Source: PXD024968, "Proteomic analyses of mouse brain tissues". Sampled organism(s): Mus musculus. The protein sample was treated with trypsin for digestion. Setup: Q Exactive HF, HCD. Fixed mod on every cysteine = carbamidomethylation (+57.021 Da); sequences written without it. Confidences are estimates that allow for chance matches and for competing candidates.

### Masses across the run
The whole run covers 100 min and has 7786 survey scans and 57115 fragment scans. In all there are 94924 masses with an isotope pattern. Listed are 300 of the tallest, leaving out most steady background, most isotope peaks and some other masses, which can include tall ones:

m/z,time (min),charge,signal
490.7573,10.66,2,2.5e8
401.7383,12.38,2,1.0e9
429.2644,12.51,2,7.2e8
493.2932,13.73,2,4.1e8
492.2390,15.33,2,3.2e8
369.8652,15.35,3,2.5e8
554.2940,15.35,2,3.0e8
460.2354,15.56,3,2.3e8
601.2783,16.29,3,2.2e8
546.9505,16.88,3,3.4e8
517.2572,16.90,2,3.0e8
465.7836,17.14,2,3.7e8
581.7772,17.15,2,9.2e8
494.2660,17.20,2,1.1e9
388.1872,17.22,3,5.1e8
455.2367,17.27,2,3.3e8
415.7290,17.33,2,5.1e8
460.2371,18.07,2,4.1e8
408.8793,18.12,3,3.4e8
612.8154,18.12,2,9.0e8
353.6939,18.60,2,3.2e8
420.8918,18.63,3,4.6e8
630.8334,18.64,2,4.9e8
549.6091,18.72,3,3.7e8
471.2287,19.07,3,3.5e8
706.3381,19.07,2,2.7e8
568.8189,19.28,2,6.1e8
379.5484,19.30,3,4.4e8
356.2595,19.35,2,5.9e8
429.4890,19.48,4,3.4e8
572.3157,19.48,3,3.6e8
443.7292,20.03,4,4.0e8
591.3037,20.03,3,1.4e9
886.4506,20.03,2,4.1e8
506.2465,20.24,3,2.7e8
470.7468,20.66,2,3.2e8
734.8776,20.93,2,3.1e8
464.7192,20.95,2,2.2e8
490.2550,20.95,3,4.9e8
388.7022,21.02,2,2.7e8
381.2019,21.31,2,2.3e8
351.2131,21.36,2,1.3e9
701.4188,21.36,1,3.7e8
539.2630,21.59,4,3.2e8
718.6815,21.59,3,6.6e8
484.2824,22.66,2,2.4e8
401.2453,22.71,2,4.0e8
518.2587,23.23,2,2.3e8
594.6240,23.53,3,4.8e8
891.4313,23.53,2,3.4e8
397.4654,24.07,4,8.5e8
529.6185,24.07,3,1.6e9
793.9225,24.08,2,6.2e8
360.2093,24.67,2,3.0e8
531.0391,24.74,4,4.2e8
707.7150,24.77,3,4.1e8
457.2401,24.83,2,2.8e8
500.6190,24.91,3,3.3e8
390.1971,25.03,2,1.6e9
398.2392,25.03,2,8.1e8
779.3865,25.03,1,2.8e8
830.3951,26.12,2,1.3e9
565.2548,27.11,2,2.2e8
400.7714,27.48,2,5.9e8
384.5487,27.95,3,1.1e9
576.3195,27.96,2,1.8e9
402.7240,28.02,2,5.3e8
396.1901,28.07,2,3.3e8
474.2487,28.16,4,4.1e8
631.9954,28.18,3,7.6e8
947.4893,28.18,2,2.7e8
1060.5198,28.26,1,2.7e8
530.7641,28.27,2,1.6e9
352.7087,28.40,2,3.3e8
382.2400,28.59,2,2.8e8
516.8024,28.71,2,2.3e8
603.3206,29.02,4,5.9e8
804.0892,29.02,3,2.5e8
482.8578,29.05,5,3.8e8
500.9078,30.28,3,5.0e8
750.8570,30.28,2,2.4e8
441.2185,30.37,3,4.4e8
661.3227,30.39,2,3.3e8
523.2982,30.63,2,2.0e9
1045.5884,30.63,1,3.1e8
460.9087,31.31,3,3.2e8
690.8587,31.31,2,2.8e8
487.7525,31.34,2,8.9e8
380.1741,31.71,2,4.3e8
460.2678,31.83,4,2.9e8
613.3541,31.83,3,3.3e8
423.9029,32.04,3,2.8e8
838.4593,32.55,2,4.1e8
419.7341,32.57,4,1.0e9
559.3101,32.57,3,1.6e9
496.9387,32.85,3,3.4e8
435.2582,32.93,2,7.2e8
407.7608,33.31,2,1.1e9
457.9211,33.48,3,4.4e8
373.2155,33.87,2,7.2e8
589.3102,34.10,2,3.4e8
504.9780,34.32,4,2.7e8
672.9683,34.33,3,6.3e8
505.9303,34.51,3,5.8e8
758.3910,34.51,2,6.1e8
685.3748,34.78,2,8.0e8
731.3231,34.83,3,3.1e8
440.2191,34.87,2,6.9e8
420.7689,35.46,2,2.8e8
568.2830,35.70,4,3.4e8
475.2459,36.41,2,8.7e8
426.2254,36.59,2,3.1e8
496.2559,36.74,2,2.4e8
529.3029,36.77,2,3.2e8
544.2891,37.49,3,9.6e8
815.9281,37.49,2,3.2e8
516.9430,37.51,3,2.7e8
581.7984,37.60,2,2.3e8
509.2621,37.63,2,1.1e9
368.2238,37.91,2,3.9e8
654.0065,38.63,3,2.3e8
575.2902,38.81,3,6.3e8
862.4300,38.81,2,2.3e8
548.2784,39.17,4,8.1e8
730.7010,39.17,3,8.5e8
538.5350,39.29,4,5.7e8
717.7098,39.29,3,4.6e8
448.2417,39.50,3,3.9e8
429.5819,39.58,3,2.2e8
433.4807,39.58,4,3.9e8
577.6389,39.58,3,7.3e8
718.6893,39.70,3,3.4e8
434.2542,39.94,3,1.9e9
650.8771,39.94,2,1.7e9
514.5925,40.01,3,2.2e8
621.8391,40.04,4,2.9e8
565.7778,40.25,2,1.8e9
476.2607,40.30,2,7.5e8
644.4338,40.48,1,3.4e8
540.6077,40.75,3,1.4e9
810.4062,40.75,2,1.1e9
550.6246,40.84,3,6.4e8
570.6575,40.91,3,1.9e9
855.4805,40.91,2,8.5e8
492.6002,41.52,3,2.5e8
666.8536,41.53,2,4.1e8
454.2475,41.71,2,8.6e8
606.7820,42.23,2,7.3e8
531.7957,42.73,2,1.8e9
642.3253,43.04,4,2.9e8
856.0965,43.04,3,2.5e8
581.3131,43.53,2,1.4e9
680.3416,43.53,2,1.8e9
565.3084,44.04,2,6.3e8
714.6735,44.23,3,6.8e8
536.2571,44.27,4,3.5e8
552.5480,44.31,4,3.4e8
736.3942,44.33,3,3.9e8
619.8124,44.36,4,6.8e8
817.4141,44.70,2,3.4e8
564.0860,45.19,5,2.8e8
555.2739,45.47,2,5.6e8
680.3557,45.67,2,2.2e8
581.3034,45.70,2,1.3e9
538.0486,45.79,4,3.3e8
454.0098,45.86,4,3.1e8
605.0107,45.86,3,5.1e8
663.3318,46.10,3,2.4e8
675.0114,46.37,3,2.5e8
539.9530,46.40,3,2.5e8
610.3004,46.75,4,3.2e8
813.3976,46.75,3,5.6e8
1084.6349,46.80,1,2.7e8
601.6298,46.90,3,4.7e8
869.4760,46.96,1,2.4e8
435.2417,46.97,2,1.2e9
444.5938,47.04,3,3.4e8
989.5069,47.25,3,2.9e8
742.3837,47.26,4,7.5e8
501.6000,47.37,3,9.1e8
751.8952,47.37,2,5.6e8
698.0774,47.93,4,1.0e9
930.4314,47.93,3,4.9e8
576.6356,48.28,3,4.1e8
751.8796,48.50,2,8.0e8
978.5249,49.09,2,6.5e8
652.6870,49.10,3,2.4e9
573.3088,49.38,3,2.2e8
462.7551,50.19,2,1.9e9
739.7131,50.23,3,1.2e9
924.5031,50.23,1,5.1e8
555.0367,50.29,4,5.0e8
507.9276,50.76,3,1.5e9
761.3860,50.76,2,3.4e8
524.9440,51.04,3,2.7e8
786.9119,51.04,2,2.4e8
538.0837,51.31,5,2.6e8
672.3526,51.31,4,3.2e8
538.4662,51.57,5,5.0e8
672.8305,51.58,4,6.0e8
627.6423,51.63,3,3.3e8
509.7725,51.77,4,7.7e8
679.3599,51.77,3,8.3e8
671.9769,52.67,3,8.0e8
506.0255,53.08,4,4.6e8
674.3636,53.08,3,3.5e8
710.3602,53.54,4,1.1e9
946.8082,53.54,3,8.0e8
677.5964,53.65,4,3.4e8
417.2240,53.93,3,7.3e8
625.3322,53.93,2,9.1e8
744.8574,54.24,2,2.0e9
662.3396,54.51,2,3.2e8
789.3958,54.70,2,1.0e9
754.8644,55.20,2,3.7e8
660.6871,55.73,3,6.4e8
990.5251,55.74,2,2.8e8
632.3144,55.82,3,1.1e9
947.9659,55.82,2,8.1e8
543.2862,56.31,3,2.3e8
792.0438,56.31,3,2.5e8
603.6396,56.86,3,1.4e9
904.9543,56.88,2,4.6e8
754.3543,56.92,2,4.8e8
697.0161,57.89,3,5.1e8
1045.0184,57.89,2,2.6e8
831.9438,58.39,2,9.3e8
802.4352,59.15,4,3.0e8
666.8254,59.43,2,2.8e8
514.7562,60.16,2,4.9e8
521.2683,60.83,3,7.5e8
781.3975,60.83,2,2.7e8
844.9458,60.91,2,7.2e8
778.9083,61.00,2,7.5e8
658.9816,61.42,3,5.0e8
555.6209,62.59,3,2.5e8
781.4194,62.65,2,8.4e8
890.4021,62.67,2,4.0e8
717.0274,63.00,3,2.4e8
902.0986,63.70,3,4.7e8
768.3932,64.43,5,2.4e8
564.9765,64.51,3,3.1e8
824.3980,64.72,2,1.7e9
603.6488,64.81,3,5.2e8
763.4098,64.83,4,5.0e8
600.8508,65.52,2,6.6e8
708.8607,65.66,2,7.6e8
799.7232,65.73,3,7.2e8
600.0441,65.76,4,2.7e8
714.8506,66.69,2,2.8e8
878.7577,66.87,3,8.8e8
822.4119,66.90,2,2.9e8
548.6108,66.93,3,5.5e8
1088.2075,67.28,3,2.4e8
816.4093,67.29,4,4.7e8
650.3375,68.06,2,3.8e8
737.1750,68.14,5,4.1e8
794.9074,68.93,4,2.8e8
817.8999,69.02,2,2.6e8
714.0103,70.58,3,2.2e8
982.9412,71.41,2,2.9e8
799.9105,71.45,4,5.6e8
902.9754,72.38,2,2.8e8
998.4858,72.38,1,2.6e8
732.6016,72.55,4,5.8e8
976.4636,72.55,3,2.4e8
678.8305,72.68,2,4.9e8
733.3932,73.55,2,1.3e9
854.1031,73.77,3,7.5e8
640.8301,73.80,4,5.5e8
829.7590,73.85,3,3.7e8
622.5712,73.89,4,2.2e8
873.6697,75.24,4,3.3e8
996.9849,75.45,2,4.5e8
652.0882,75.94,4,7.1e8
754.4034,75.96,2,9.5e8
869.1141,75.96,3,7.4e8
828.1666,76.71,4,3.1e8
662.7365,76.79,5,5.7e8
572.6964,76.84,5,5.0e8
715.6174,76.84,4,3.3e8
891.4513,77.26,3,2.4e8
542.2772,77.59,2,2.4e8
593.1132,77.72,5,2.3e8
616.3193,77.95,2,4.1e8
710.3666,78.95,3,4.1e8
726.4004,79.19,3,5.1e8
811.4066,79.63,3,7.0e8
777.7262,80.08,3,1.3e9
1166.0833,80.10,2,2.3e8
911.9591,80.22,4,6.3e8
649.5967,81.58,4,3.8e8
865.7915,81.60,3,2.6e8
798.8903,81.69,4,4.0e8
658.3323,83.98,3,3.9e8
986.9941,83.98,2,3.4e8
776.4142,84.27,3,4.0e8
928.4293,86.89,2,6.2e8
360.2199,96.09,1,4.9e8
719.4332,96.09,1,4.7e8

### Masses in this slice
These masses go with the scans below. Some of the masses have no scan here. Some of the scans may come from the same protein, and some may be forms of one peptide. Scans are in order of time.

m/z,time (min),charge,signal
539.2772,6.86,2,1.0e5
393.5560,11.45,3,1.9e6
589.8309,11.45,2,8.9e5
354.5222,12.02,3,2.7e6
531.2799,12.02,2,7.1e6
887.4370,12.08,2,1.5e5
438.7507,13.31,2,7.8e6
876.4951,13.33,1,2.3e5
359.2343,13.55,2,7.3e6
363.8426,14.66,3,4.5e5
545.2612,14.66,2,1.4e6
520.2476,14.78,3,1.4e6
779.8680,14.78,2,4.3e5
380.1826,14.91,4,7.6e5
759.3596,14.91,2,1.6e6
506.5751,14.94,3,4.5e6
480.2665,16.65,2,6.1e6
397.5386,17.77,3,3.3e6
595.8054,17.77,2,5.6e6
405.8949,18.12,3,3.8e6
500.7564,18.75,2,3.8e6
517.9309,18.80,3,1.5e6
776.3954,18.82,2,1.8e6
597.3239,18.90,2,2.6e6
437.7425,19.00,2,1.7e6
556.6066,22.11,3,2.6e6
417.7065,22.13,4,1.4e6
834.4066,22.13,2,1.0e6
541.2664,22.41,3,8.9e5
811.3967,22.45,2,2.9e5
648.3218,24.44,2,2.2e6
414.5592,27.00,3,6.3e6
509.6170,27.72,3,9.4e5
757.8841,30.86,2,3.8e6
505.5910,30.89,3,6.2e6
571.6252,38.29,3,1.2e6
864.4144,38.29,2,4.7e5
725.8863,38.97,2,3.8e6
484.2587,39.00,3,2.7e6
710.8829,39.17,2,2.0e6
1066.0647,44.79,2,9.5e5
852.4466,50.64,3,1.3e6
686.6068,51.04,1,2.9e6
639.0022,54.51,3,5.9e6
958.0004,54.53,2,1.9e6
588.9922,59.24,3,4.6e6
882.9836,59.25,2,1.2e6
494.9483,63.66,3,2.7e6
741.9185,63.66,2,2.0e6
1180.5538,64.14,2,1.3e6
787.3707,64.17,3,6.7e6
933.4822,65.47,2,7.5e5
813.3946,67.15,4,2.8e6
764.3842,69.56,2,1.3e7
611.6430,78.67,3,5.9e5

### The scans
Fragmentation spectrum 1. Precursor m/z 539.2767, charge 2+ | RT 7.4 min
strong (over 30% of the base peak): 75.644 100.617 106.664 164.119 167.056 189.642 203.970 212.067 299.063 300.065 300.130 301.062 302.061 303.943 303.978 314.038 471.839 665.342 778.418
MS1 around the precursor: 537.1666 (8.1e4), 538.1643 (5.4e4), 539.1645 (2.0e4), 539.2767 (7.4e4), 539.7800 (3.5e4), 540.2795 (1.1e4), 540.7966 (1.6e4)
Ion assignments:
ion	m/z
b2-NH3	212.07
b3	300.13
y5	665.34
y6	778.42
Call: NNAITM(+15.99)NKR
Estimated probability: 90%
From: Nebulin (Neb, A0A571BF58)

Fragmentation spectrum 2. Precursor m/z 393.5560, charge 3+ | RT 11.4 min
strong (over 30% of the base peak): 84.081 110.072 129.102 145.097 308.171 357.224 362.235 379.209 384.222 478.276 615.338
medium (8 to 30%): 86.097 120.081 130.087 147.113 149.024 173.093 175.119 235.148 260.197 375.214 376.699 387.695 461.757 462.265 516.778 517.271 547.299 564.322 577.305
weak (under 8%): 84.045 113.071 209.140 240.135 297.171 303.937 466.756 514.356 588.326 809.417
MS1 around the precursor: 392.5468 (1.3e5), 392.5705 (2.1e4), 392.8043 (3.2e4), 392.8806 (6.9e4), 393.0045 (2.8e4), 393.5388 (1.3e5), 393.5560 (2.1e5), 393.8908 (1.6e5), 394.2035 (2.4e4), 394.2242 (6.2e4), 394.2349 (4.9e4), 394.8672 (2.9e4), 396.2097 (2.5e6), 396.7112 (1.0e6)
Ion assignments:
ion	m/z
imm(Q-NH3)	84.05
imm(K-NH3)	84.08
imm(L/I)	86.10
imm(H)	110.07
b2-H2O++	120.08
y1	175.12
b2-NH3	240.14
y5++	308.17
y6++	376.70
y3	379.21
y8++	461.76
y4	478.28
y9-NH3++	517.27
b5-NH3	547.30
b5	564.32
y5	615.34
y7	809.42
Call: KQLGHHVGFR
Estimated probability: 99%
From: Nebulin (Neb, A0A571BF58)

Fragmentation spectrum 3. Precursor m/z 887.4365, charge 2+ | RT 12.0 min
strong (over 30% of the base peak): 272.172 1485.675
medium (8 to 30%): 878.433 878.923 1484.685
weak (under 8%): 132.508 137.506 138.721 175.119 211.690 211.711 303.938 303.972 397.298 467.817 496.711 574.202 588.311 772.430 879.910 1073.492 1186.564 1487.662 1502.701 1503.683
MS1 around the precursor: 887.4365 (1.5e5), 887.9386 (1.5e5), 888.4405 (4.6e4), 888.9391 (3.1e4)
Ion assignments:
ion	m/z
y1	175.12
y2	272.17
b5	588.31
prec-H2O++	878.43
prec-NH3++	878.92
y10	1073.49
y11	1186.56
b14-H2O	1484.69
b14-NH3	1485.68
b14	1502.70
Call: QKGHHIGAQSVEDDPR
Estimated probability: 90%
From: Nebulin (Neb, A0A571BF58)

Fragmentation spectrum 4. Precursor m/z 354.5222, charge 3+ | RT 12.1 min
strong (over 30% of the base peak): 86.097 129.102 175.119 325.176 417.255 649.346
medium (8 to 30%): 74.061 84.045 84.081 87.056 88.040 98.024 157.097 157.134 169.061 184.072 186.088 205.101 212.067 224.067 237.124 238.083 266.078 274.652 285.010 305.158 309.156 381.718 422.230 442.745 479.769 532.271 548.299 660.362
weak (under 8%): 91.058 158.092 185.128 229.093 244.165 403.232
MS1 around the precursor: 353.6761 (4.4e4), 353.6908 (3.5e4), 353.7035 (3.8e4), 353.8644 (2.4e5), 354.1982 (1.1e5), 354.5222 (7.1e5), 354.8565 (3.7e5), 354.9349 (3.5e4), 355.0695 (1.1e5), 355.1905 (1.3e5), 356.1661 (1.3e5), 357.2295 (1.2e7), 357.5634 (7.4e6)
Ion assignments:
ion	m/z
imm(T)	74.06
imm(K-NH3)	84.08
imm(L/I)	86.10
a1	87.06
internal-AI-CO	157.13
y1-NH3	158.09
y1	175.12
internal-AI	185.13
internal-NA	186.09
b2-NH3	212.07
b2	229.09
y4++	274.65
y5++	325.18
y6++	381.72
y3	417.26
y4	548.30
y5	649.35
Call: NNAITMNKR
Estimated probability: 99%
From: Nebulin (Neb, A0A571BF58)

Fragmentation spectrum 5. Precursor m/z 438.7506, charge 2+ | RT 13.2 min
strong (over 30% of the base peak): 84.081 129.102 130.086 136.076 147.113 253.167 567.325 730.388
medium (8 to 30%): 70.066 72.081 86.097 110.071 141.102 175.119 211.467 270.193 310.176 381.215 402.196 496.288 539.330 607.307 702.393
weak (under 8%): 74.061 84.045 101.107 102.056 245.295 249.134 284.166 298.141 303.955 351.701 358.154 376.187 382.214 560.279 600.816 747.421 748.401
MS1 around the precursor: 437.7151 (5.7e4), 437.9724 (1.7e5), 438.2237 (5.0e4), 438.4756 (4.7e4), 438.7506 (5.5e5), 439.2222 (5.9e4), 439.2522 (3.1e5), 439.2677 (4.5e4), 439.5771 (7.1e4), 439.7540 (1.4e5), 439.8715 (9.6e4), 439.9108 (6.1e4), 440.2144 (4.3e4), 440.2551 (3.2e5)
Ion assignments:
ion	m/z
imm(P)	70.07
imm(E-H2O)	84.05
imm(K-NH3)	84.08
imm(L/I)	86.10
imm(K)	101.11
imm(E)	102.06
y1-H2O	129.10
y1-NH3	130.09
imm(Y)	136.08
y1	147.11
b2-NH3	253.17
b2	270.19
b5++	284.17
internal-PEA	298.14
y2	310.18
y3	381.22
b4	496.29
a5	539.33
b5	567.33
y5	607.31
a6	702.39
b6	730.39
Call: IRPEAYK
Estimated probability: 99%
From: Nebulin (Neb, A0A571BF58)

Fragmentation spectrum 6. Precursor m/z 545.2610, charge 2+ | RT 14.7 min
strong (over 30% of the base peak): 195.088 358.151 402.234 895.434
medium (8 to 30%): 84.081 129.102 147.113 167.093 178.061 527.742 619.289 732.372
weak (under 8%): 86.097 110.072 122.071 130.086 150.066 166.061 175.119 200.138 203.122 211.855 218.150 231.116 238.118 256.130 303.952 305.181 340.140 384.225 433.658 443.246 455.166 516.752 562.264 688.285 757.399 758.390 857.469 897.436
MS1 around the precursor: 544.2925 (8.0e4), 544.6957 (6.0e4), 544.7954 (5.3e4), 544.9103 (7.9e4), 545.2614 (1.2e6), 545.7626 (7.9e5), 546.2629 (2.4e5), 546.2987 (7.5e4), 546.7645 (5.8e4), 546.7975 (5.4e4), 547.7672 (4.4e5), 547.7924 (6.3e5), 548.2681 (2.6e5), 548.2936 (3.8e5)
Ion assignments:
ion	m/z
imm(K-NH3)	84.08
imm(L/I)	86.10
imm(H)	110.07
y1-H2O	129.10
y1-NH3	130.09
y1	147.11
a2	167.09
b2	195.09
y2-H2O	200.14
y2	218.15
internal-PSA-H2O	238.12
internal-PSA	256.13
y3	305.18
b3-H2O	340.14
b3	358.15
y4-H2O	384.23
y4	402.23
y9++	516.75
y5	562.26
y6	619.29
b6	688.29
y7	732.37
y8	895.43
Call: GHYIGCPSAK
Estimated probability: 99%
From: Nebulin (Neb, A0A571BF58)

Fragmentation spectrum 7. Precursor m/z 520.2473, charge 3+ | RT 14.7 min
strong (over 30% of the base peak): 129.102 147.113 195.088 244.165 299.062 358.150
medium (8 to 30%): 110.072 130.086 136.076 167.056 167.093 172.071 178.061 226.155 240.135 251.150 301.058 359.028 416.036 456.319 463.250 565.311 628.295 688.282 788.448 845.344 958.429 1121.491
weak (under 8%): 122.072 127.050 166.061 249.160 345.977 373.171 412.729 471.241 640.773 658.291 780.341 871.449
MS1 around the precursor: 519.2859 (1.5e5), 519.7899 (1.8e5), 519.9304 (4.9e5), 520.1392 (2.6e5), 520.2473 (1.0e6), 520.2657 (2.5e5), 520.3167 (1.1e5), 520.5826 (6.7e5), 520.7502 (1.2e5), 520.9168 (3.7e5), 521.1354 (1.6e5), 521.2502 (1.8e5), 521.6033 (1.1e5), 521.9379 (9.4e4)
Compared with scan 6, this peptide measures about 469.21 Da heavier. The peaks in common include that scan's b2, b3, b6 and y1. Moved by the same mass: scan 6's y4 to 871.45 (y8 here).
Ion assignments:
ion	m/z
imm(H)	110.07
y1-H2O	129.10
y1-NH3	130.09
imm(Y)	136.08
y1	147.11
a2	167.09
b2	195.09
y2-H2O	226.16
y2	244.17
b3	358.15
internal-KED	373.17
internal-PSAKED	628.30
b12++	658.29
b6	688.28
y8	871.45
Call: GHYIGCPSAKEDPK
Estimated probability: 90%
From: Nebulin (Neb, A0A571BF58)

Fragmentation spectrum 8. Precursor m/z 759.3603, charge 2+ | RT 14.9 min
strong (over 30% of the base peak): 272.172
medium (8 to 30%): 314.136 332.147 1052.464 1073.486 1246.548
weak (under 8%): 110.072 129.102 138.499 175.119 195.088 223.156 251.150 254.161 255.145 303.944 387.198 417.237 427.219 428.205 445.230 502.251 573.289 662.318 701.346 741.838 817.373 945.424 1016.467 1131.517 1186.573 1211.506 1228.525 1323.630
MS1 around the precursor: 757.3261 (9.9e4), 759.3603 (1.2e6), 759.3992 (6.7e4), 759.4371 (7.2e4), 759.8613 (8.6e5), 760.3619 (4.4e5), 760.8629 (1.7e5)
Compared with scan 3, the neutral mass is about 256.15 Da lighter. The peaks in common include scan 3's y1, y2, y10 and y11. Moved by the same mass: that scan's b14 to 1246.55 (b12 here).
Ion assignments:
ion	m/z
imm(H)	110.07
y1	175.12
b2	195.09
internal-HI-CO	223.16
internal-HI	251.15
y2-H2O	254.16
y2-NH3	255.15
y2	272.17
b3-H2O	314.14
b3	332.15
y3	387.20
a4	417.24
b4-H2O	427.22
b4	445.23
b5	502.25
b6	573.29
y12++	662.32
b7	701.35
y7	817.37
y8	945.42
y9	1016.47
y10	1073.49
b11	1131.52
y11	1186.57
b12-H2O	1228.53
b12	1246.55
y12	1323.63
Call: GHHIGAQSVEDDPR
Estimated probability: 99%
From: Nebulin (Neb, A0A571BF58)

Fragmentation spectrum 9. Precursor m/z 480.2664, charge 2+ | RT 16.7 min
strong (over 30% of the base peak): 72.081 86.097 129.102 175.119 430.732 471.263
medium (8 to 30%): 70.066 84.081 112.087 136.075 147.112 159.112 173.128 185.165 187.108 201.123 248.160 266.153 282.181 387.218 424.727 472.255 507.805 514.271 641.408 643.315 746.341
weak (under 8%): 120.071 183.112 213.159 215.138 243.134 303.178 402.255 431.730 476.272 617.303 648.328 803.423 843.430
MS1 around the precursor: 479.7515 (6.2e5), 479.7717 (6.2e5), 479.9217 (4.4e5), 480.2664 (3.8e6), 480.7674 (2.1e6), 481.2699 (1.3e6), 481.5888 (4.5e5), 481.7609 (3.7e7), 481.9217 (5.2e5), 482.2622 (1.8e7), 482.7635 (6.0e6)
Ion assignments:
ion	m/z
imm(V)	72.08
imm(L/I)	86.10
imm(R-NH3)	112.09
a2	159.11
internal-SL-CO	173.13
y1	175.12
internal-SL-H2O	183.11
b2	187.11
internal-SL	201.12
internal-LE-CO	215.14
internal-LE	243.13
y4++	266.15
b3-H2O	282.18
y6++	387.22
y3	402.26
y7++	430.73
prec-H2O++	471.26
y4-NH3	514.27
y5-NH3	643.32
y7-NH3	843.43
Call: VSLEEARR
Estimated probability: 99%
From: Nebulin (Neb, A0A571BF58)

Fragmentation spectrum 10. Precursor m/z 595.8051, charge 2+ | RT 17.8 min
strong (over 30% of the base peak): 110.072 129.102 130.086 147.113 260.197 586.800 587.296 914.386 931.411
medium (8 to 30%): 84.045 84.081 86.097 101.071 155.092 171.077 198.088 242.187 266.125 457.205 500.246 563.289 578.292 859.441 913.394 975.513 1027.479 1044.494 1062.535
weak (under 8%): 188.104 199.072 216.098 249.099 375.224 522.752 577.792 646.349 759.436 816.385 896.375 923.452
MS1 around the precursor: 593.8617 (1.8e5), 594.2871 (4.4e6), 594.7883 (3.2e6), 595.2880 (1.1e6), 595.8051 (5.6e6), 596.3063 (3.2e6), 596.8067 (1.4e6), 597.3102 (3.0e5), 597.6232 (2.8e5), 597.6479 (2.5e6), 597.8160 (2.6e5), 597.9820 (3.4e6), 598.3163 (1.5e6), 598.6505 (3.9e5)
Ion assignments:
ion	m/z
imm(E-H2O)	84.05
imm(K-NH3)	84.08
imm(L/I)	86.10
a1	101.07
y1-H2O	129.10
y1-NH3	130.09
y1	147.11
a2	188.10
b2-H2O	198.09
b2-NH3	199.07
b2	216.10
y2-H2O	242.19
y2	260.20
y3	375.22
b8-H2O++	457.21
internal-IRDD	500.25
b9++	522.75
prec-H2O++	586.80
prec-NH3++	587.30
y5	646.35
y6	759.44
b7	816.39
b8-H2O	913.39
b8-NH3	914.39
b8	931.41
y8	975.51
b9	1044.49
y9	1062.54
Call: QSSEIRDDIK
Estimated probability: 99%
From: Nebulin (Neb, A0A571BF58)

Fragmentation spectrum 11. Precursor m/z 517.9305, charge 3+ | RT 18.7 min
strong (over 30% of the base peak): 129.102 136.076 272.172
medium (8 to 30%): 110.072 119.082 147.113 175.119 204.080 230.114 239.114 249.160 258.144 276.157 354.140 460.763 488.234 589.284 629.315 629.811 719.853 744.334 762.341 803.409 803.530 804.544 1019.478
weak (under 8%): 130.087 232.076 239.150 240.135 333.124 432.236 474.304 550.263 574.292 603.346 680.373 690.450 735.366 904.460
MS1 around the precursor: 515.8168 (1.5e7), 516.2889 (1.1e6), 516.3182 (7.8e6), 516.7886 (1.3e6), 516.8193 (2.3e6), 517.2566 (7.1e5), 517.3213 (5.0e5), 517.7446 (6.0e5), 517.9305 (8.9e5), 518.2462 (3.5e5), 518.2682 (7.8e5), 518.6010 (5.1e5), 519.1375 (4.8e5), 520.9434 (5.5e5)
Ion assignments:
ion	m/z
y1-H2O	129.10
y1-NH3	130.09
imm(Y)	136.08
y1	147.11
a2	249.16
y2-NH3	258.14
y4	474.30
y9++	574.29
y5	603.35
y10-H2O++	629.32
y10-NH3++	629.81
y11++	719.85
y7	904.46
y8	1019.48
Call: LYQKDWDEAKQK
Estimated probability: 99%
From: Nebulin (Neb, A0A571BF58)

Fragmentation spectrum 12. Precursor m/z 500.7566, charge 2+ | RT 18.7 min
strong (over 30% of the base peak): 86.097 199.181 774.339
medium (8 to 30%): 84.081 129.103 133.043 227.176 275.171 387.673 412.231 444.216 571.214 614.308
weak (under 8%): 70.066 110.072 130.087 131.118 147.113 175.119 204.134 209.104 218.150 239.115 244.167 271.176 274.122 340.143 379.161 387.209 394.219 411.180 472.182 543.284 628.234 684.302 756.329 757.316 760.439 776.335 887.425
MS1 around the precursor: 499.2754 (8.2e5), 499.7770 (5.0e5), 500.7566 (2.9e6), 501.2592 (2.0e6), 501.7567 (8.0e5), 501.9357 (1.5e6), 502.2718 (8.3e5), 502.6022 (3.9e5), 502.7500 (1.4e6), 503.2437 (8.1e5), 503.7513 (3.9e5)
Ion assignments:
ion	m/z
imm(K-NH3)	84.08
imm(L/I)	86.10
imm(H)	110.07
y1-H2O	129.10
y1-NH3	130.09
imm(C(cam))	133.04
y1	147.11
a2	199.18
y2	204.13
internal-HA	209.10
b2	227.18
internal-LC	274.12
y3	275.17
internal-AMH	340.14
y7-NH3++	379.16
b3	387.21
y7++	387.67
y4-H2O	394.22
internal-AMHA	411.18
y4	412.23
y8++	444.22
y6	614.31
y7-NH3	757.32
y7	774.34
y8	887.43
Call: ILCAMHAGK
Estimated probability: 99%
From: Nebulin (Neb, A0A571BF58)

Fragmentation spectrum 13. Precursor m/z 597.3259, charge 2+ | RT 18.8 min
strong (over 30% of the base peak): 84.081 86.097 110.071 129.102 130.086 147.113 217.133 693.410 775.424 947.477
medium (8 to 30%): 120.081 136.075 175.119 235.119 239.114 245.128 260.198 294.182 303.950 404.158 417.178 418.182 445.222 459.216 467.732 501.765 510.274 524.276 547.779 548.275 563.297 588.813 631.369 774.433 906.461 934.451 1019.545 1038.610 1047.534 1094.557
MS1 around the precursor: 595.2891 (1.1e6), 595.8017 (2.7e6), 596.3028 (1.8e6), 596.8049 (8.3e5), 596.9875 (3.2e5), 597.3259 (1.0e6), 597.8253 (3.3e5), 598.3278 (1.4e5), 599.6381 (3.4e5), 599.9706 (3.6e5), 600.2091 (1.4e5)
Ion assignments:
ion	m/z
imm(K-NH3)	84.08
imm(L/I)	86.10
y1-H2O	129.10
y1-NH3	130.09
imm(Y)	136.08
y1	147.11
y2	260.20
b7-NH3++	459.22
b7++	467.73
b8++	524.28
b4	563.30
prec-NH3++	588.81
y5	631.37
a7	906.46
b7	934.45
a8	1019.55
b8	1047.53
Call: YRKDWNAIK
Estimated probability: 90%
From: Nebulin (Neb, A0A571BF58)

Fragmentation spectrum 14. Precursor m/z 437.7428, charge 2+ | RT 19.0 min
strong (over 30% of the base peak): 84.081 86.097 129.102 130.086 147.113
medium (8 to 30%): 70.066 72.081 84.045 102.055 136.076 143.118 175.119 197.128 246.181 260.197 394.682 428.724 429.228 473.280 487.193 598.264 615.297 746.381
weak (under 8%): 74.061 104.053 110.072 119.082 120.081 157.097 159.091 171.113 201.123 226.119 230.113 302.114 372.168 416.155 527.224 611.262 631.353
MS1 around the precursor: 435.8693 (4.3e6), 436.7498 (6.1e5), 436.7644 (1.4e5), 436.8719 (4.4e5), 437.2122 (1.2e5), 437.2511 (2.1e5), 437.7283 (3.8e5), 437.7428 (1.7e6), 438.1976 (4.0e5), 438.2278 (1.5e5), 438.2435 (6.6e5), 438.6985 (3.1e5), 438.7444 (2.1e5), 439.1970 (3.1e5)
Compared with scan 13, this peptide measures about 319.17 Da lighter. The peaks in common include scan 13's y1, y2 and y5. Moved by the same mass: scan 13's b7 to 615.30 (b5 here).
Ion assignments:
ion	m/z
imm(K-NH3)	84.08
imm(L/I)	86.10
y1-H2O	129.10
y1-NH3	130.09
y1	147.11
imm(W)	159.09
b2-H2O	226.12
y2	260.20
internal-WNA	372.17
internal-DWN	416.16
prec-NH3++	429.23
internal-DWNA	487.19
b4-NH3	527.22
b5-NH3	598.26
b5	615.30
y5	631.35
y6	746.38
Call: KDWNAIK
Estimated probability: 99%
From: Nebulin (Neb, A0A571BF58)

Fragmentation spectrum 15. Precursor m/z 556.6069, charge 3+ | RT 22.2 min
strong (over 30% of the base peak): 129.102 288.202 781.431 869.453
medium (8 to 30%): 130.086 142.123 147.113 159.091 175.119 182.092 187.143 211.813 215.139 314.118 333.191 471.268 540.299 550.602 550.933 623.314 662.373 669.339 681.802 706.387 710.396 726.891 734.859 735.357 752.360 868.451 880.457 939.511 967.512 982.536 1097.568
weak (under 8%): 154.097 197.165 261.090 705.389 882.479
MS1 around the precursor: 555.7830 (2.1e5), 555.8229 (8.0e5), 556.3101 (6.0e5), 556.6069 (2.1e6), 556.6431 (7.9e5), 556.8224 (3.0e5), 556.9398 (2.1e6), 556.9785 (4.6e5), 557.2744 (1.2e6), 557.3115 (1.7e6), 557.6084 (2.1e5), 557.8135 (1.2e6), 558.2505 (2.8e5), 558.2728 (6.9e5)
Ion assignments:
ion	m/z
y1	175.12
b2-H2O	182.09
y2	288.20
b3-NH3	314.12
y9++	540.30
prec-H2O+++	550.60
prec-NH3+++	550.93
y5	623.31
y11++	669.34
b12-H2O++	681.80
y12++	734.86
y12++ isotope	735.36
y6	752.36
y7	880.46
Call: QAMEEAKKEGYDLR
Estimated probability: 99%
From: Nebulin (Neb, A0A571BF58)

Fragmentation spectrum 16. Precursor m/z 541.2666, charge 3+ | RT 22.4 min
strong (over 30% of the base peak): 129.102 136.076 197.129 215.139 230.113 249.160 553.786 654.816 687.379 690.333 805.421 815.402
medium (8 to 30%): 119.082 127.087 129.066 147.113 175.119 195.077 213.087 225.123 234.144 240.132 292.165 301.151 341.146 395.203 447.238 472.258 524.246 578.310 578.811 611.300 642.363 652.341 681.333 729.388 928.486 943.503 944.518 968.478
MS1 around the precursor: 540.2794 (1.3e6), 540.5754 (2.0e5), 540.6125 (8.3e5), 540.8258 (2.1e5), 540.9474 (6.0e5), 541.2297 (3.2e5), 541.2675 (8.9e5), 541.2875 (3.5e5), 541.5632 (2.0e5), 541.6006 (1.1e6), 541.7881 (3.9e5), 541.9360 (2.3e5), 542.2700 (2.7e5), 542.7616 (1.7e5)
Ion assignments:
ion	m/z
imm(Y)	136.08
y1	175.12
a2	215.14
b2-H2O	225.12
internal-YK	292.17
y3	395.20
y7++	472.26
y4	524.25
y8++	553.79
y9++	611.30
y5	652.34
y10++	654.82
y11-H2O++	681.33
y11++	690.33
y6	815.40
y7	943.50
Call: EIASDYKYKEGYR
Estimated probability: 99%
From: Nebulin (Neb, A0A571BF58)

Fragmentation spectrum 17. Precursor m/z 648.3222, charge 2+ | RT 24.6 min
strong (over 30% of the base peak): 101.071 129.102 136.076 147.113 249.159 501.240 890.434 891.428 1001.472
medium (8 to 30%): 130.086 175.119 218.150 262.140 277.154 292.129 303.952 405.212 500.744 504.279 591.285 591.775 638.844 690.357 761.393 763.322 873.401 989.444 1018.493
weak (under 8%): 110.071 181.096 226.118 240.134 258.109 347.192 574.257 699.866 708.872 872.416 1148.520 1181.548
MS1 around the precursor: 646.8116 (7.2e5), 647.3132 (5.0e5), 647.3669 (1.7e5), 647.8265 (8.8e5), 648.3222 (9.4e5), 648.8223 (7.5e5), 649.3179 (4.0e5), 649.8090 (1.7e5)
Compared with scan 11, this peptide measures about 256.14 Da lighter. Recurring here: scan 11's y1. Moved by the same mass, divided by the ion's charge: that scan's y8 to 763.32 (y6 here), y11++ to 591.78 (y9++ here).
Ion assignments:
ion	m/z
imm(Q)	101.07
y1-H2O	129.10
y1-NH3	130.09
imm(Y)	136.08
y1	147.11
y2	218.15
a2	249.16
b2	277.15
internal-YQ	292.13
y3	347.19
b3	405.21
y8-H2O++	501.24
y9++	591.78
y6	763.32
y7-H2O	873.40
y7	891.43
y8-H2O	1001.47
Call: LYQKDWDEAK
Estimated probability: 90%
From: Nebulin (Neb, A0A571BF58)
Further peaks fit a co-eluting peptide: LYQEAWNKDK (2+, m/z 647.82): y2 262.14, y4 504.28, y5 690.36, y6 761.39, y7 890.43, y8 1018.49

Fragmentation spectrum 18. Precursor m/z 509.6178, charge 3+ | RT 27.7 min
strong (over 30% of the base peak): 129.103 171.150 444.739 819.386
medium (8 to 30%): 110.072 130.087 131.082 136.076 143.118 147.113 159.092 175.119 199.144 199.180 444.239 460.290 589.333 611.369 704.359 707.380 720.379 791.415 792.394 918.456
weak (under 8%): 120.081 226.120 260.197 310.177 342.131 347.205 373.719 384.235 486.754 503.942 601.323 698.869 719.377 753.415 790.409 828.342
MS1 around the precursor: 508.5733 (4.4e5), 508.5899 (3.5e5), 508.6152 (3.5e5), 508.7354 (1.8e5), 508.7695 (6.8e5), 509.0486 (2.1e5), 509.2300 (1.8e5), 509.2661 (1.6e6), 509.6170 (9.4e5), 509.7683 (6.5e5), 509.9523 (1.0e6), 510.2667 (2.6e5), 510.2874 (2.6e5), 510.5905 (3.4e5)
Ion assignments:
ion	m/z
y1-H2O	129.10
y1-NH3	130.09
imm(Y)	136.08
y1	147.11
y2	310.18
b3	384.24
prec-NH3+++	503.94
b5	611.37
y11-NH3++	698.87
y11++	707.38
y6	753.42
Call: LNRINYSDKLYK
Estimated probability: 99%
From: Nebulin (Neb, A0A571BF58)

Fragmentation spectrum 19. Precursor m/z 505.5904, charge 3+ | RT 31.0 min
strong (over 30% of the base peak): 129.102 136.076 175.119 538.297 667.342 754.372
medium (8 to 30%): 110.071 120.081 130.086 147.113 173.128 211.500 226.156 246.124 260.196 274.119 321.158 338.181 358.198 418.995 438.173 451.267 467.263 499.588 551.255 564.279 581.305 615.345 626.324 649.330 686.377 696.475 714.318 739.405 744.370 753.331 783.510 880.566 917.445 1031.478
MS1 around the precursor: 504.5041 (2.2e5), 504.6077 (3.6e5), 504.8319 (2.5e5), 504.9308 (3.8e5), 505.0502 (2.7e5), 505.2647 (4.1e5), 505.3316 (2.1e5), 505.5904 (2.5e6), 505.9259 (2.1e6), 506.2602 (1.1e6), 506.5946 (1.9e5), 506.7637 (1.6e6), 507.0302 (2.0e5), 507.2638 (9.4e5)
Ion assignments:
ion	m/z
imm(Y)	136.08
y1	175.12
y2-NH3	321.16
y2	338.18
y3	451.27
b4-NH3	467.26
prec-H2O+++	499.59
y4	538.30
b5-NH3	581.31
y5-H2O	649.33
y5	667.34
b6-NH3	744.37
y6	754.37
y8	1031.48
Call: QNKINYSESLYR
Estimated probability: 99%
From: Nebulin (Neb, A0A571BF58)

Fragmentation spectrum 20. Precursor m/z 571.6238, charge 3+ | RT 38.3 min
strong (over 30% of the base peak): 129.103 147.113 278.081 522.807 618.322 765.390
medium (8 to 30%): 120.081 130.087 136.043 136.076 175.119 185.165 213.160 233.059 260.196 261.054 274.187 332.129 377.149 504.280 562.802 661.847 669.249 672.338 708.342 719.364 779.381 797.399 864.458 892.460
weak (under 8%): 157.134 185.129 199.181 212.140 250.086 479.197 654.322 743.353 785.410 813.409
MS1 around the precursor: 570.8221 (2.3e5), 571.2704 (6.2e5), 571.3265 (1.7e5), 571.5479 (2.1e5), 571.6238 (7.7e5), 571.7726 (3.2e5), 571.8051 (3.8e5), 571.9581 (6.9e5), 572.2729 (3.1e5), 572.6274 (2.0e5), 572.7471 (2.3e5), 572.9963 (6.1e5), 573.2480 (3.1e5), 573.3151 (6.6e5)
Ion assignments:
ion	m/z
y1-H2O	129.10
y1-NH3	130.09
imm(Y)	136.08
y1	147.11
b2-CH4SO	212.14
y2	260.20
y9++	522.81
y11++	661.85
b5	669.25
y12++	719.36
Call: M(+15.99)KDYDLREDAISIK
Estimated probability: 90%
From: Nebulin (Neb, A0A571BF58)

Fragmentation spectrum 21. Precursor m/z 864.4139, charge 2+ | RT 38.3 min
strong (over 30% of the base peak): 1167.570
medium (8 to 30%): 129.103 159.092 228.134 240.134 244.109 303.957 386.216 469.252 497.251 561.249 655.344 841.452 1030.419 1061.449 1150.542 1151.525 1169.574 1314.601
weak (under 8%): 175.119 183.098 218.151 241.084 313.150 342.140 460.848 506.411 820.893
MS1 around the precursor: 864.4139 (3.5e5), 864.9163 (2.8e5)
Ion assignments:
ion	m/z
y1-H2O	129.10
imm(W)	159.09
y2	218.15
b3	228.13
internal-GW	244.11
y4	469.25
b5-CH4SO	497.25
b5	561.25
y6	655.34
y8	841.45
y11-NH3	1150.54
y11	1167.57
y12	1314.60
Call: GIGWM(+15.99)PNDSVSVNHAK
Estimated probability: 90%
From: Nebulin (Neb, A0A571BF58)

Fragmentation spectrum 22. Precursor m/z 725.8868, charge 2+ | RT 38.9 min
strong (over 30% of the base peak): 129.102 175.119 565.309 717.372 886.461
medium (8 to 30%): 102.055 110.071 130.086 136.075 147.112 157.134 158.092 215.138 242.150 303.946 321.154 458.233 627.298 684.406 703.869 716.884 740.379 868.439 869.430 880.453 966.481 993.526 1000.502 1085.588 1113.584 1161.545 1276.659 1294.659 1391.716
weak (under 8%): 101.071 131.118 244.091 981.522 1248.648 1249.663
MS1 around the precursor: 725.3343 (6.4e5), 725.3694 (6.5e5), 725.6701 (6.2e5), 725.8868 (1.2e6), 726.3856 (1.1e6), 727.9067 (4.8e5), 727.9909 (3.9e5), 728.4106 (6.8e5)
Ion assignments:
ion	m/z
imm(E)	102.06
imm(Y)	136.08
y1-NH3	158.09
y1	175.12
y2-NH3	321.15
b4	458.23
y4	565.31
b6	684.41
prec-H2O++	716.88
prec-NH3++	717.37
b8-H2O	868.44
b8-NH3	869.43
y7	880.45
b8	886.46
y8	993.53
b9	1000.50
a10	1085.59
b10	1113.58
b11	1276.66
y11	1294.66
Call: RATEILSDNIYR
Estimated probability: 99%
From: Nebulin (Neb, A0A571BF58)

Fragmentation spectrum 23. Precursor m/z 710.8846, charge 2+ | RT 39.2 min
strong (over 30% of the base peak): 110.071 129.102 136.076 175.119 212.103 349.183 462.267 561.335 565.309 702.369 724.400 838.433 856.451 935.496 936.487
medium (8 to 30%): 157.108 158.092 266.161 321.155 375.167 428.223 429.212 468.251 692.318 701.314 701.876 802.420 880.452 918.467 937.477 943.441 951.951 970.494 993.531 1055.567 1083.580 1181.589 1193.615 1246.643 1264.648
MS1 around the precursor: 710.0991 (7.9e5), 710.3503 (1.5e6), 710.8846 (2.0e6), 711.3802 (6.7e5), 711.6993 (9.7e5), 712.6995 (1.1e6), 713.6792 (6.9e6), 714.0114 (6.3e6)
Ion assignments:
ion	m/z
imm(Y)	136.08
y1-H2O	157.11
y1-NH3	158.09
y1	175.12
y2-NH3	321.16
b4	428.22
y4	565.31
prec-H2O++	701.88
prec-NH3++	702.37
b7-NH3	724.40
b8-H2O	838.43
b8	856.45
y7	880.45
b9	970.49
y8	993.53
b10	1083.58
y10	1193.62
b11	1246.64
y11	1264.65
Call: RAAEILSDNIYR
Estimated probability: 90%
From: Nebulin (Neb, A0A571BF58)

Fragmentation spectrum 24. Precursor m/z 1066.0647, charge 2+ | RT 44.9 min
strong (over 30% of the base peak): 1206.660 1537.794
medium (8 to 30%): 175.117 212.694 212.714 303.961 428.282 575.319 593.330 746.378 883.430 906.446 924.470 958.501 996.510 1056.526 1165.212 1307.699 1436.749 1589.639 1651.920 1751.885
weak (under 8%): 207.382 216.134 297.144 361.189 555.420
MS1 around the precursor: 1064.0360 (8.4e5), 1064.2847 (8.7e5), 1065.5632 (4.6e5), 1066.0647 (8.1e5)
Ion assignments:
ion	m/z
y1	175.12
b2	216.13
b3-H2O	361.19
b5-H2O	575.32
b5	593.33
y7	746.38
y8	883.43
b8-H2O	906.45
b8	924.47
y9	996.51
y11	1206.66
y12	1307.70
y13	1436.75
y14	1537.79
Call: SKYTLTETPLLHTAQEAAR at M+1
Estimated probability: 99%
From: Nebulin (Neb, A0A571BF58)

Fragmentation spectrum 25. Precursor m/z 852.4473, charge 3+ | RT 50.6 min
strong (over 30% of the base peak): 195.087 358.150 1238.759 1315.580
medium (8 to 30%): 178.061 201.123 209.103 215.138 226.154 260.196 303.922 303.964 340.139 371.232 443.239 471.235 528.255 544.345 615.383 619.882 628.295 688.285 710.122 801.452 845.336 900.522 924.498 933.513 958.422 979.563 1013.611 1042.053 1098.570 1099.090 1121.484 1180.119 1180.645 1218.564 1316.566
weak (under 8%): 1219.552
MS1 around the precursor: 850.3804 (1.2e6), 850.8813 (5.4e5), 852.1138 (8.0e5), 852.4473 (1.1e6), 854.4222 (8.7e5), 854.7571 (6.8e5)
Ion assignments:
ion	m/z
b2	195.09
internal-PK	226.15
y2	260.20
b3-H2O	340.14
b3	358.15
a4	443.24
b4	471.24
b5	528.26
y5	544.35
y6	615.38
y11++	619.88
internal-PSAKED	628.30
b6	688.29
y7	801.45
y8	900.52
y9	1013.61
y19++	1042.05
y21++	1180.12
y11	1238.76
b12	1315.58
Call: GHYIGCPSAKEDPKLVWAANVLK at M+2
Estimated probability: 99%
From: Nebulin (Neb, A0A571BF58)

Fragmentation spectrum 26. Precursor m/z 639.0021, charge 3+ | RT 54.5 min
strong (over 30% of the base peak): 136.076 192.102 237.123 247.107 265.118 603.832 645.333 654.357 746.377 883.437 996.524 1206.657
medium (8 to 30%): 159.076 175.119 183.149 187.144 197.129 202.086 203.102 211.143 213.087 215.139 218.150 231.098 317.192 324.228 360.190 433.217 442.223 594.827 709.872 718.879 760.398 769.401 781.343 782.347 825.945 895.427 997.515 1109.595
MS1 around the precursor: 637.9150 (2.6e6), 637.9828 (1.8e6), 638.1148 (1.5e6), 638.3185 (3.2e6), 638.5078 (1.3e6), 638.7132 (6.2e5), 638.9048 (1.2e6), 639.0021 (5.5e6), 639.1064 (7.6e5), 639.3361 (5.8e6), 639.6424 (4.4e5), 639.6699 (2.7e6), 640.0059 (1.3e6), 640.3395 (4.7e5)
Ion assignments:
ion	m/z
imm(Y)	136.08
y1	175.12
internal-PL-CO	183.15
internal-TL-CO	187.14
internal-TL-H2O	197.13
internal-TE-CO	203.10
internal-PL	211.14
internal-TE-H2O	213.09
internal-TL	215.14
internal-TE	231.10
a2	237.12
b2-H2O	247.11
b2	265.12
y3	317.19
internal-PLL	324.23
b3-H2O	360.19
y8-H2O++	433.22
y8++	442.22
y11-H2O++	594.83
y11++	603.83
y6	645.33
y12++	654.36
y13-H2O++	709.87
y13++	718.88
y7	746.38
y14-H2O++	760.40
y14++	769.40
y15++	825.95
y8	883.44
y9	996.52
y10	1109.60
y11	1206.66
Call: YTLTETPLLHTAQEAAR
Estimated probability: 99%
From: Nebulin (Neb, A0A571BF58)

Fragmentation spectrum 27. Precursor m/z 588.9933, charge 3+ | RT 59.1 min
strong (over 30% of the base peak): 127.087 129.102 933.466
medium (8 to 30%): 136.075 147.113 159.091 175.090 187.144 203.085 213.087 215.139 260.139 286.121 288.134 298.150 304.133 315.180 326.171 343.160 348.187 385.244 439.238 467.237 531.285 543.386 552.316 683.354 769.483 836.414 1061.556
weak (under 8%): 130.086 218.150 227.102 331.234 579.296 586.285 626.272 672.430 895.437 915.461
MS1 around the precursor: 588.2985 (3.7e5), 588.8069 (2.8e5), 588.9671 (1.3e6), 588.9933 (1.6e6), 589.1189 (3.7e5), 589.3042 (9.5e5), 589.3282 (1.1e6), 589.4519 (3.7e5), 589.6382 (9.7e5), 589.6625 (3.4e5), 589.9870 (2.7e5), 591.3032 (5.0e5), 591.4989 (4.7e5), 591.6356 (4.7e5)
Ion assignments:
ion	m/z
y1-H2O	129.10
y1-NH3	130.09
y1	147.11
y2	218.15
internal-PEV	326.17
y3	331.23
y7++	385.24
y5	543.39
b5	552.32
y6	672.43
b6	683.35
y7	769.48
b8	895.44
Call: TTVHIMPDTPEVILAK
Estimated probability: 90%
From: Nebulin (Neb, A0A571BF58)
Further peaks fit a co-eluting peptide: AMTITWKPPLYDGGSK (3+, m/z 588.97): b2 203.09, b3 304.13, y4 348.19, y8 836.41, y9 933.47, y10 1061.56

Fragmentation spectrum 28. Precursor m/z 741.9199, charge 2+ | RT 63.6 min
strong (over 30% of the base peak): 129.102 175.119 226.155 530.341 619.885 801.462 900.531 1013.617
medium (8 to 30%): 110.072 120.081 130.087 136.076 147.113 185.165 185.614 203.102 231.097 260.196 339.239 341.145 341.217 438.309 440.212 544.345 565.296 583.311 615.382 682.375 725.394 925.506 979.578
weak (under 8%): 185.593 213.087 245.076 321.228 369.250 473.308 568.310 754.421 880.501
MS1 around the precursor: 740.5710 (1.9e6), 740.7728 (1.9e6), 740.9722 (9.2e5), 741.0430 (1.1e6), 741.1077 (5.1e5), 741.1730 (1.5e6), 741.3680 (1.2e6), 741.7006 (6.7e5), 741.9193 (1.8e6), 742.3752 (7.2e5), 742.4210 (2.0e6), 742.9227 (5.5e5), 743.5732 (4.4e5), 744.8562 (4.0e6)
Ion assignments:
ion	m/z
y1-H2O	129.10
y1-NH3	130.09
y1	147.11
b2	245.08
y2	260.20
internal-PKL	339.24
internal-PKLV	438.31
y4	473.31
y5	544.35
b5-H2O	565.30
b5	583.31
y6	615.38
y11++	619.89
b6	682.38
y7	801.46
y8	900.53
y9	1013.62
Call: EDPKLVWAANVLK
Estimated probability: 99%
From: Nebulin (Neb, A0A571BF58)

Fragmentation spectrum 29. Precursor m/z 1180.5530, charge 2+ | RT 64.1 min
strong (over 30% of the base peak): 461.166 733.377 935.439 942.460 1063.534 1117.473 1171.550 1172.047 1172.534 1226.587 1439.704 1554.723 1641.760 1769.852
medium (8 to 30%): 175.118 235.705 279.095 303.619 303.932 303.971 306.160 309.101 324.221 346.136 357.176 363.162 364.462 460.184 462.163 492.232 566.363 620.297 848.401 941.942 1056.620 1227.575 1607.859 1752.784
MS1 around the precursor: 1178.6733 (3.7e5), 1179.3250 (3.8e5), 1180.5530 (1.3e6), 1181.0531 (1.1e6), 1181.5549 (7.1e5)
Ion assignments:
ion	m/z
y1	175.12
internal-YD	279.10
y2	306.16
b3-NH3	346.14
internal-DLQ	357.18
b3	363.16
b4-H2O	460.18
b4-NH3	461.17
y3	492.23
y4	620.30
y5	733.38
y6	848.40
y7	935.44
y15++	941.94
y8	1063.53
b10-NH3	1117.47
prec-H2O++	1171.55
prec-NH3++	1172.05
y9	1226.59
y11	1439.70
y12	1554.72
y13	1641.76
y14-NH3	1752.78
y14	1769.85
Call: QAYDLQSDNVYKSDLQWMR
Estimated probability: 99%
From: Nebulin (Neb, A0A571BF58)

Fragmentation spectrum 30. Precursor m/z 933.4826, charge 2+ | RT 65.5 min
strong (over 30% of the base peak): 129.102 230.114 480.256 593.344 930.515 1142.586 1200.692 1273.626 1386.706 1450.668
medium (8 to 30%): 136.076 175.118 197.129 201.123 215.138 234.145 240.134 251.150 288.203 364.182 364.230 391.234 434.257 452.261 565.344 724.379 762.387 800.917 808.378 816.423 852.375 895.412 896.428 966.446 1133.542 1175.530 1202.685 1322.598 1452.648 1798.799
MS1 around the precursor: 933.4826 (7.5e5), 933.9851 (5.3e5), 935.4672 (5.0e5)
Ion assignments:
ion	m/z
y1	175.12
b2	230.11
internal-IH	251.15
a4	452.26
b4	480.26
a5	565.34
b5	593.34
b6	724.38
y13++	762.39
y8	930.52
y10	1142.59
y11	1273.63
y12	1386.71
Call: TQIHIMPDTPEIMLAR
Estimated probability: 90%
From: Nebulin (Neb, A0A571BF58)

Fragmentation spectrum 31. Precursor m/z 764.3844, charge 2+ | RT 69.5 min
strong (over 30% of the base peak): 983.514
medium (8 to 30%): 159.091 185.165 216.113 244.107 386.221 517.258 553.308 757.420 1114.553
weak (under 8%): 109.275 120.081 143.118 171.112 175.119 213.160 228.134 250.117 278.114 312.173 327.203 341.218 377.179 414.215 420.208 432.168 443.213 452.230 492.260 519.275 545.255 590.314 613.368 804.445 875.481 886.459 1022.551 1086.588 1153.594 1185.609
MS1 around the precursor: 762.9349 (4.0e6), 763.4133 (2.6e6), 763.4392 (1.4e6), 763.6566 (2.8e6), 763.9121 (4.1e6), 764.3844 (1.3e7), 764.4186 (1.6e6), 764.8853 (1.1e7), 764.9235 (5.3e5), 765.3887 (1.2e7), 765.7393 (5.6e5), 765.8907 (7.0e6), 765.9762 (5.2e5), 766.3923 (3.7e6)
Ion assignments:
ion	m/z
a2	143.12
imm(W)	159.09
b2	171.11
y1	175.12
internal-VL-CO	185.17
internal-VL	213.16
internal-GW-CO	216.11
b3	228.13
internal-GW	244.11
a4	386.22
b4	414.22
y9++	492.26
a5	517.26
b5	545.26
y5	613.37
y7	757.42
y8	886.46
y9	983.51
y10	1114.55
Call: GIGWMPEGSPEVLR
Estimated probability: 99%
From: Nebulin (Neb, A0A571BF58)

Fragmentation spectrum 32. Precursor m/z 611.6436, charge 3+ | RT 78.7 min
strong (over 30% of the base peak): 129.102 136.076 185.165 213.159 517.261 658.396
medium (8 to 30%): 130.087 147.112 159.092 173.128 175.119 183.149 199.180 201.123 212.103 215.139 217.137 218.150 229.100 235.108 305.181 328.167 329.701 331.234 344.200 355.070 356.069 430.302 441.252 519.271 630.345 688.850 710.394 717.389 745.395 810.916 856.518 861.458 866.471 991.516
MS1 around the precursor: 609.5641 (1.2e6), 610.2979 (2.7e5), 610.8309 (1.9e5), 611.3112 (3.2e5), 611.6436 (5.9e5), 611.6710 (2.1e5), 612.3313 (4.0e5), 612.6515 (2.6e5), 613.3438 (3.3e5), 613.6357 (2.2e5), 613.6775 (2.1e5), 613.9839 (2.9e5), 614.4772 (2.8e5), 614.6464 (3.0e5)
Ion assignments:
ion	m/z
y1-H2O	129.10
y1-NH3	130.09
y1	147.11
y2-NH3	201.12
y2	218.15
internal-PMV	328.17
y6++	329.70
y3	331.23
internal-MVL	344.20
y4	430.30
internal-PMVL	441.25
y6	658.40
Call: FKFSSLMDSMPMVLAK at M+1
Estimated probability: 90%
From: Nebulin (Neb, A0A571BF58)

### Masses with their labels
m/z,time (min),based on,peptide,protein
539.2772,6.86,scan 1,NNAITM(+15.99)NKR,Neb
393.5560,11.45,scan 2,KQLGHHVGFR,Neb
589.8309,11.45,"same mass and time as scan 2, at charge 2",KQLGHHVGFR,Neb
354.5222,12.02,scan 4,NNAITMNKR,Neb
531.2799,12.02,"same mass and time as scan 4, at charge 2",NNAITMNKR,Neb
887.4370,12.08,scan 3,QKGHHIGAQSVEDDPR,Neb
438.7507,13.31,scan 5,IRPEAYK,Neb
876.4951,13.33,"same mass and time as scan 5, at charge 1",IRPEAYK,Neb
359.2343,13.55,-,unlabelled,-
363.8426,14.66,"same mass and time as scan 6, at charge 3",GHYIGCPSAK,Neb
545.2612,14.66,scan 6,GHYIGCPSAK,Neb
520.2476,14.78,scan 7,GHYIGCPSAKEDPK,Neb
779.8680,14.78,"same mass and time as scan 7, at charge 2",GHYIGCPSAKEDPK,Neb
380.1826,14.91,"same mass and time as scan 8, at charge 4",GHHIGAQSVEDDPR,Neb
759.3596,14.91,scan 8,GHHIGAQSVEDDPR,Neb
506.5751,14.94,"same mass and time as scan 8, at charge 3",GHHIGAQSVEDDPR,Neb
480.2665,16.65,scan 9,VSLEEARR,Neb
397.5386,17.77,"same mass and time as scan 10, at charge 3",QSSEIRDDIK,Neb
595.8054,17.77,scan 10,QSSEIRDDIK,Neb
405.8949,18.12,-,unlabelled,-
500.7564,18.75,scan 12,ILCAMHAGK,Neb
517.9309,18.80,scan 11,LYQKDWDEAKQK,Neb
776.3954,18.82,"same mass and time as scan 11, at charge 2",LYQKDWDEAKQK,Neb
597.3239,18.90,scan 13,YRKDWNAIK,Neb
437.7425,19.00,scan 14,KDWNAIK,Neb
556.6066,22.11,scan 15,QAMEEAKKEGYDLR,Neb
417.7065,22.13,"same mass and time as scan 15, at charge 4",QAMEEAKKEGYDLR,Neb
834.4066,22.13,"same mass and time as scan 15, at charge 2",QAMEEAKKEGYDLR,Neb
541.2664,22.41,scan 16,EIASDYKYKEGYR,Neb
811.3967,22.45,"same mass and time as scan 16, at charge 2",EIASDYKYKEGYR,Neb
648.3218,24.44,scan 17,LYQKDWDEAK,Neb
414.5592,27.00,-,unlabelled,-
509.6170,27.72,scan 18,LNRINYSDKLYK,Neb
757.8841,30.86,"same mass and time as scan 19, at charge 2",QNKINYSESLYR,Neb
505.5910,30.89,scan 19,QNKINYSESLYR,Neb
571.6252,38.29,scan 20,M(+15.99)KDYDLREDAISIK,Neb
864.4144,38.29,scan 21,GIGWM(+15.99)PNDSVSVNHAK,Neb
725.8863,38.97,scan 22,RATEILSDNIYR,Neb
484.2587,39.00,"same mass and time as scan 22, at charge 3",RATEILSDNIYR,Neb
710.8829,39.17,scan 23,RAAEILSDNIYR,Neb
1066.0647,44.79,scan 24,SKYTLTETPLLHTAQEAAR at M+1,Neb
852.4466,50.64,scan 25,GHYIGCPSAKEDPKLVWAANVLK at M+2,Neb
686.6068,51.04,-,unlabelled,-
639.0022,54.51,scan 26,YTLTETPLLHTAQEAAR,Neb
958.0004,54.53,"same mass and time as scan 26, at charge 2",YTLTETPLLHTAQEAAR,Neb
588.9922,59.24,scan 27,TTVHIMPDTPEVILAK,Neb
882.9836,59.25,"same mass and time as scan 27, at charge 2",TTVHIMPDTPEVILAK,Neb
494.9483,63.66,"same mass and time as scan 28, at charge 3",EDPKLVWAANVLK,Neb
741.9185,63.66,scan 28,EDPKLVWAANVLK,Neb
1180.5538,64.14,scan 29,QAYDLQSDNVYKSDLQWMR,Neb
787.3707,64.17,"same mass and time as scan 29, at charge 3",QAYDLQSDNVYKSDLQWMR,Neb
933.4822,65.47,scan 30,TQIHIMPDTPEIMLAR,Neb
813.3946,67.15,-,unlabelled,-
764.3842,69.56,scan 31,GIGWMPEGSPEVLR,Neb
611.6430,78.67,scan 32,FKFSSLMDSMPMVLAK at M+1,Neb

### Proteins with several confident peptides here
- Scans 1, 2, 3, 4, 5, 6, 7, 8, 9, 10, 11, 12, 13, 14, 15, 16, 17, 18, 19, 20, 21, 22, 23, 24, 25, 26, 27, 28, 29, 30, 31 and 32: 31 peptides of Nebulin (Neb, A0A571BF58). These scans cover residues 2692-2707, 2727-2742, 2951-2959, 2970-2985, 3126-3144, 3161-3172, 3472-3497, 3647-3658, 3715-3734, 3754-3766, 3977-3990, 4011-4035, 4210-4221, 4253-4262, 4388-4394, 4499-4521, 4603-4616, 4845-4860 and 4894-4931 of its 7523 residues.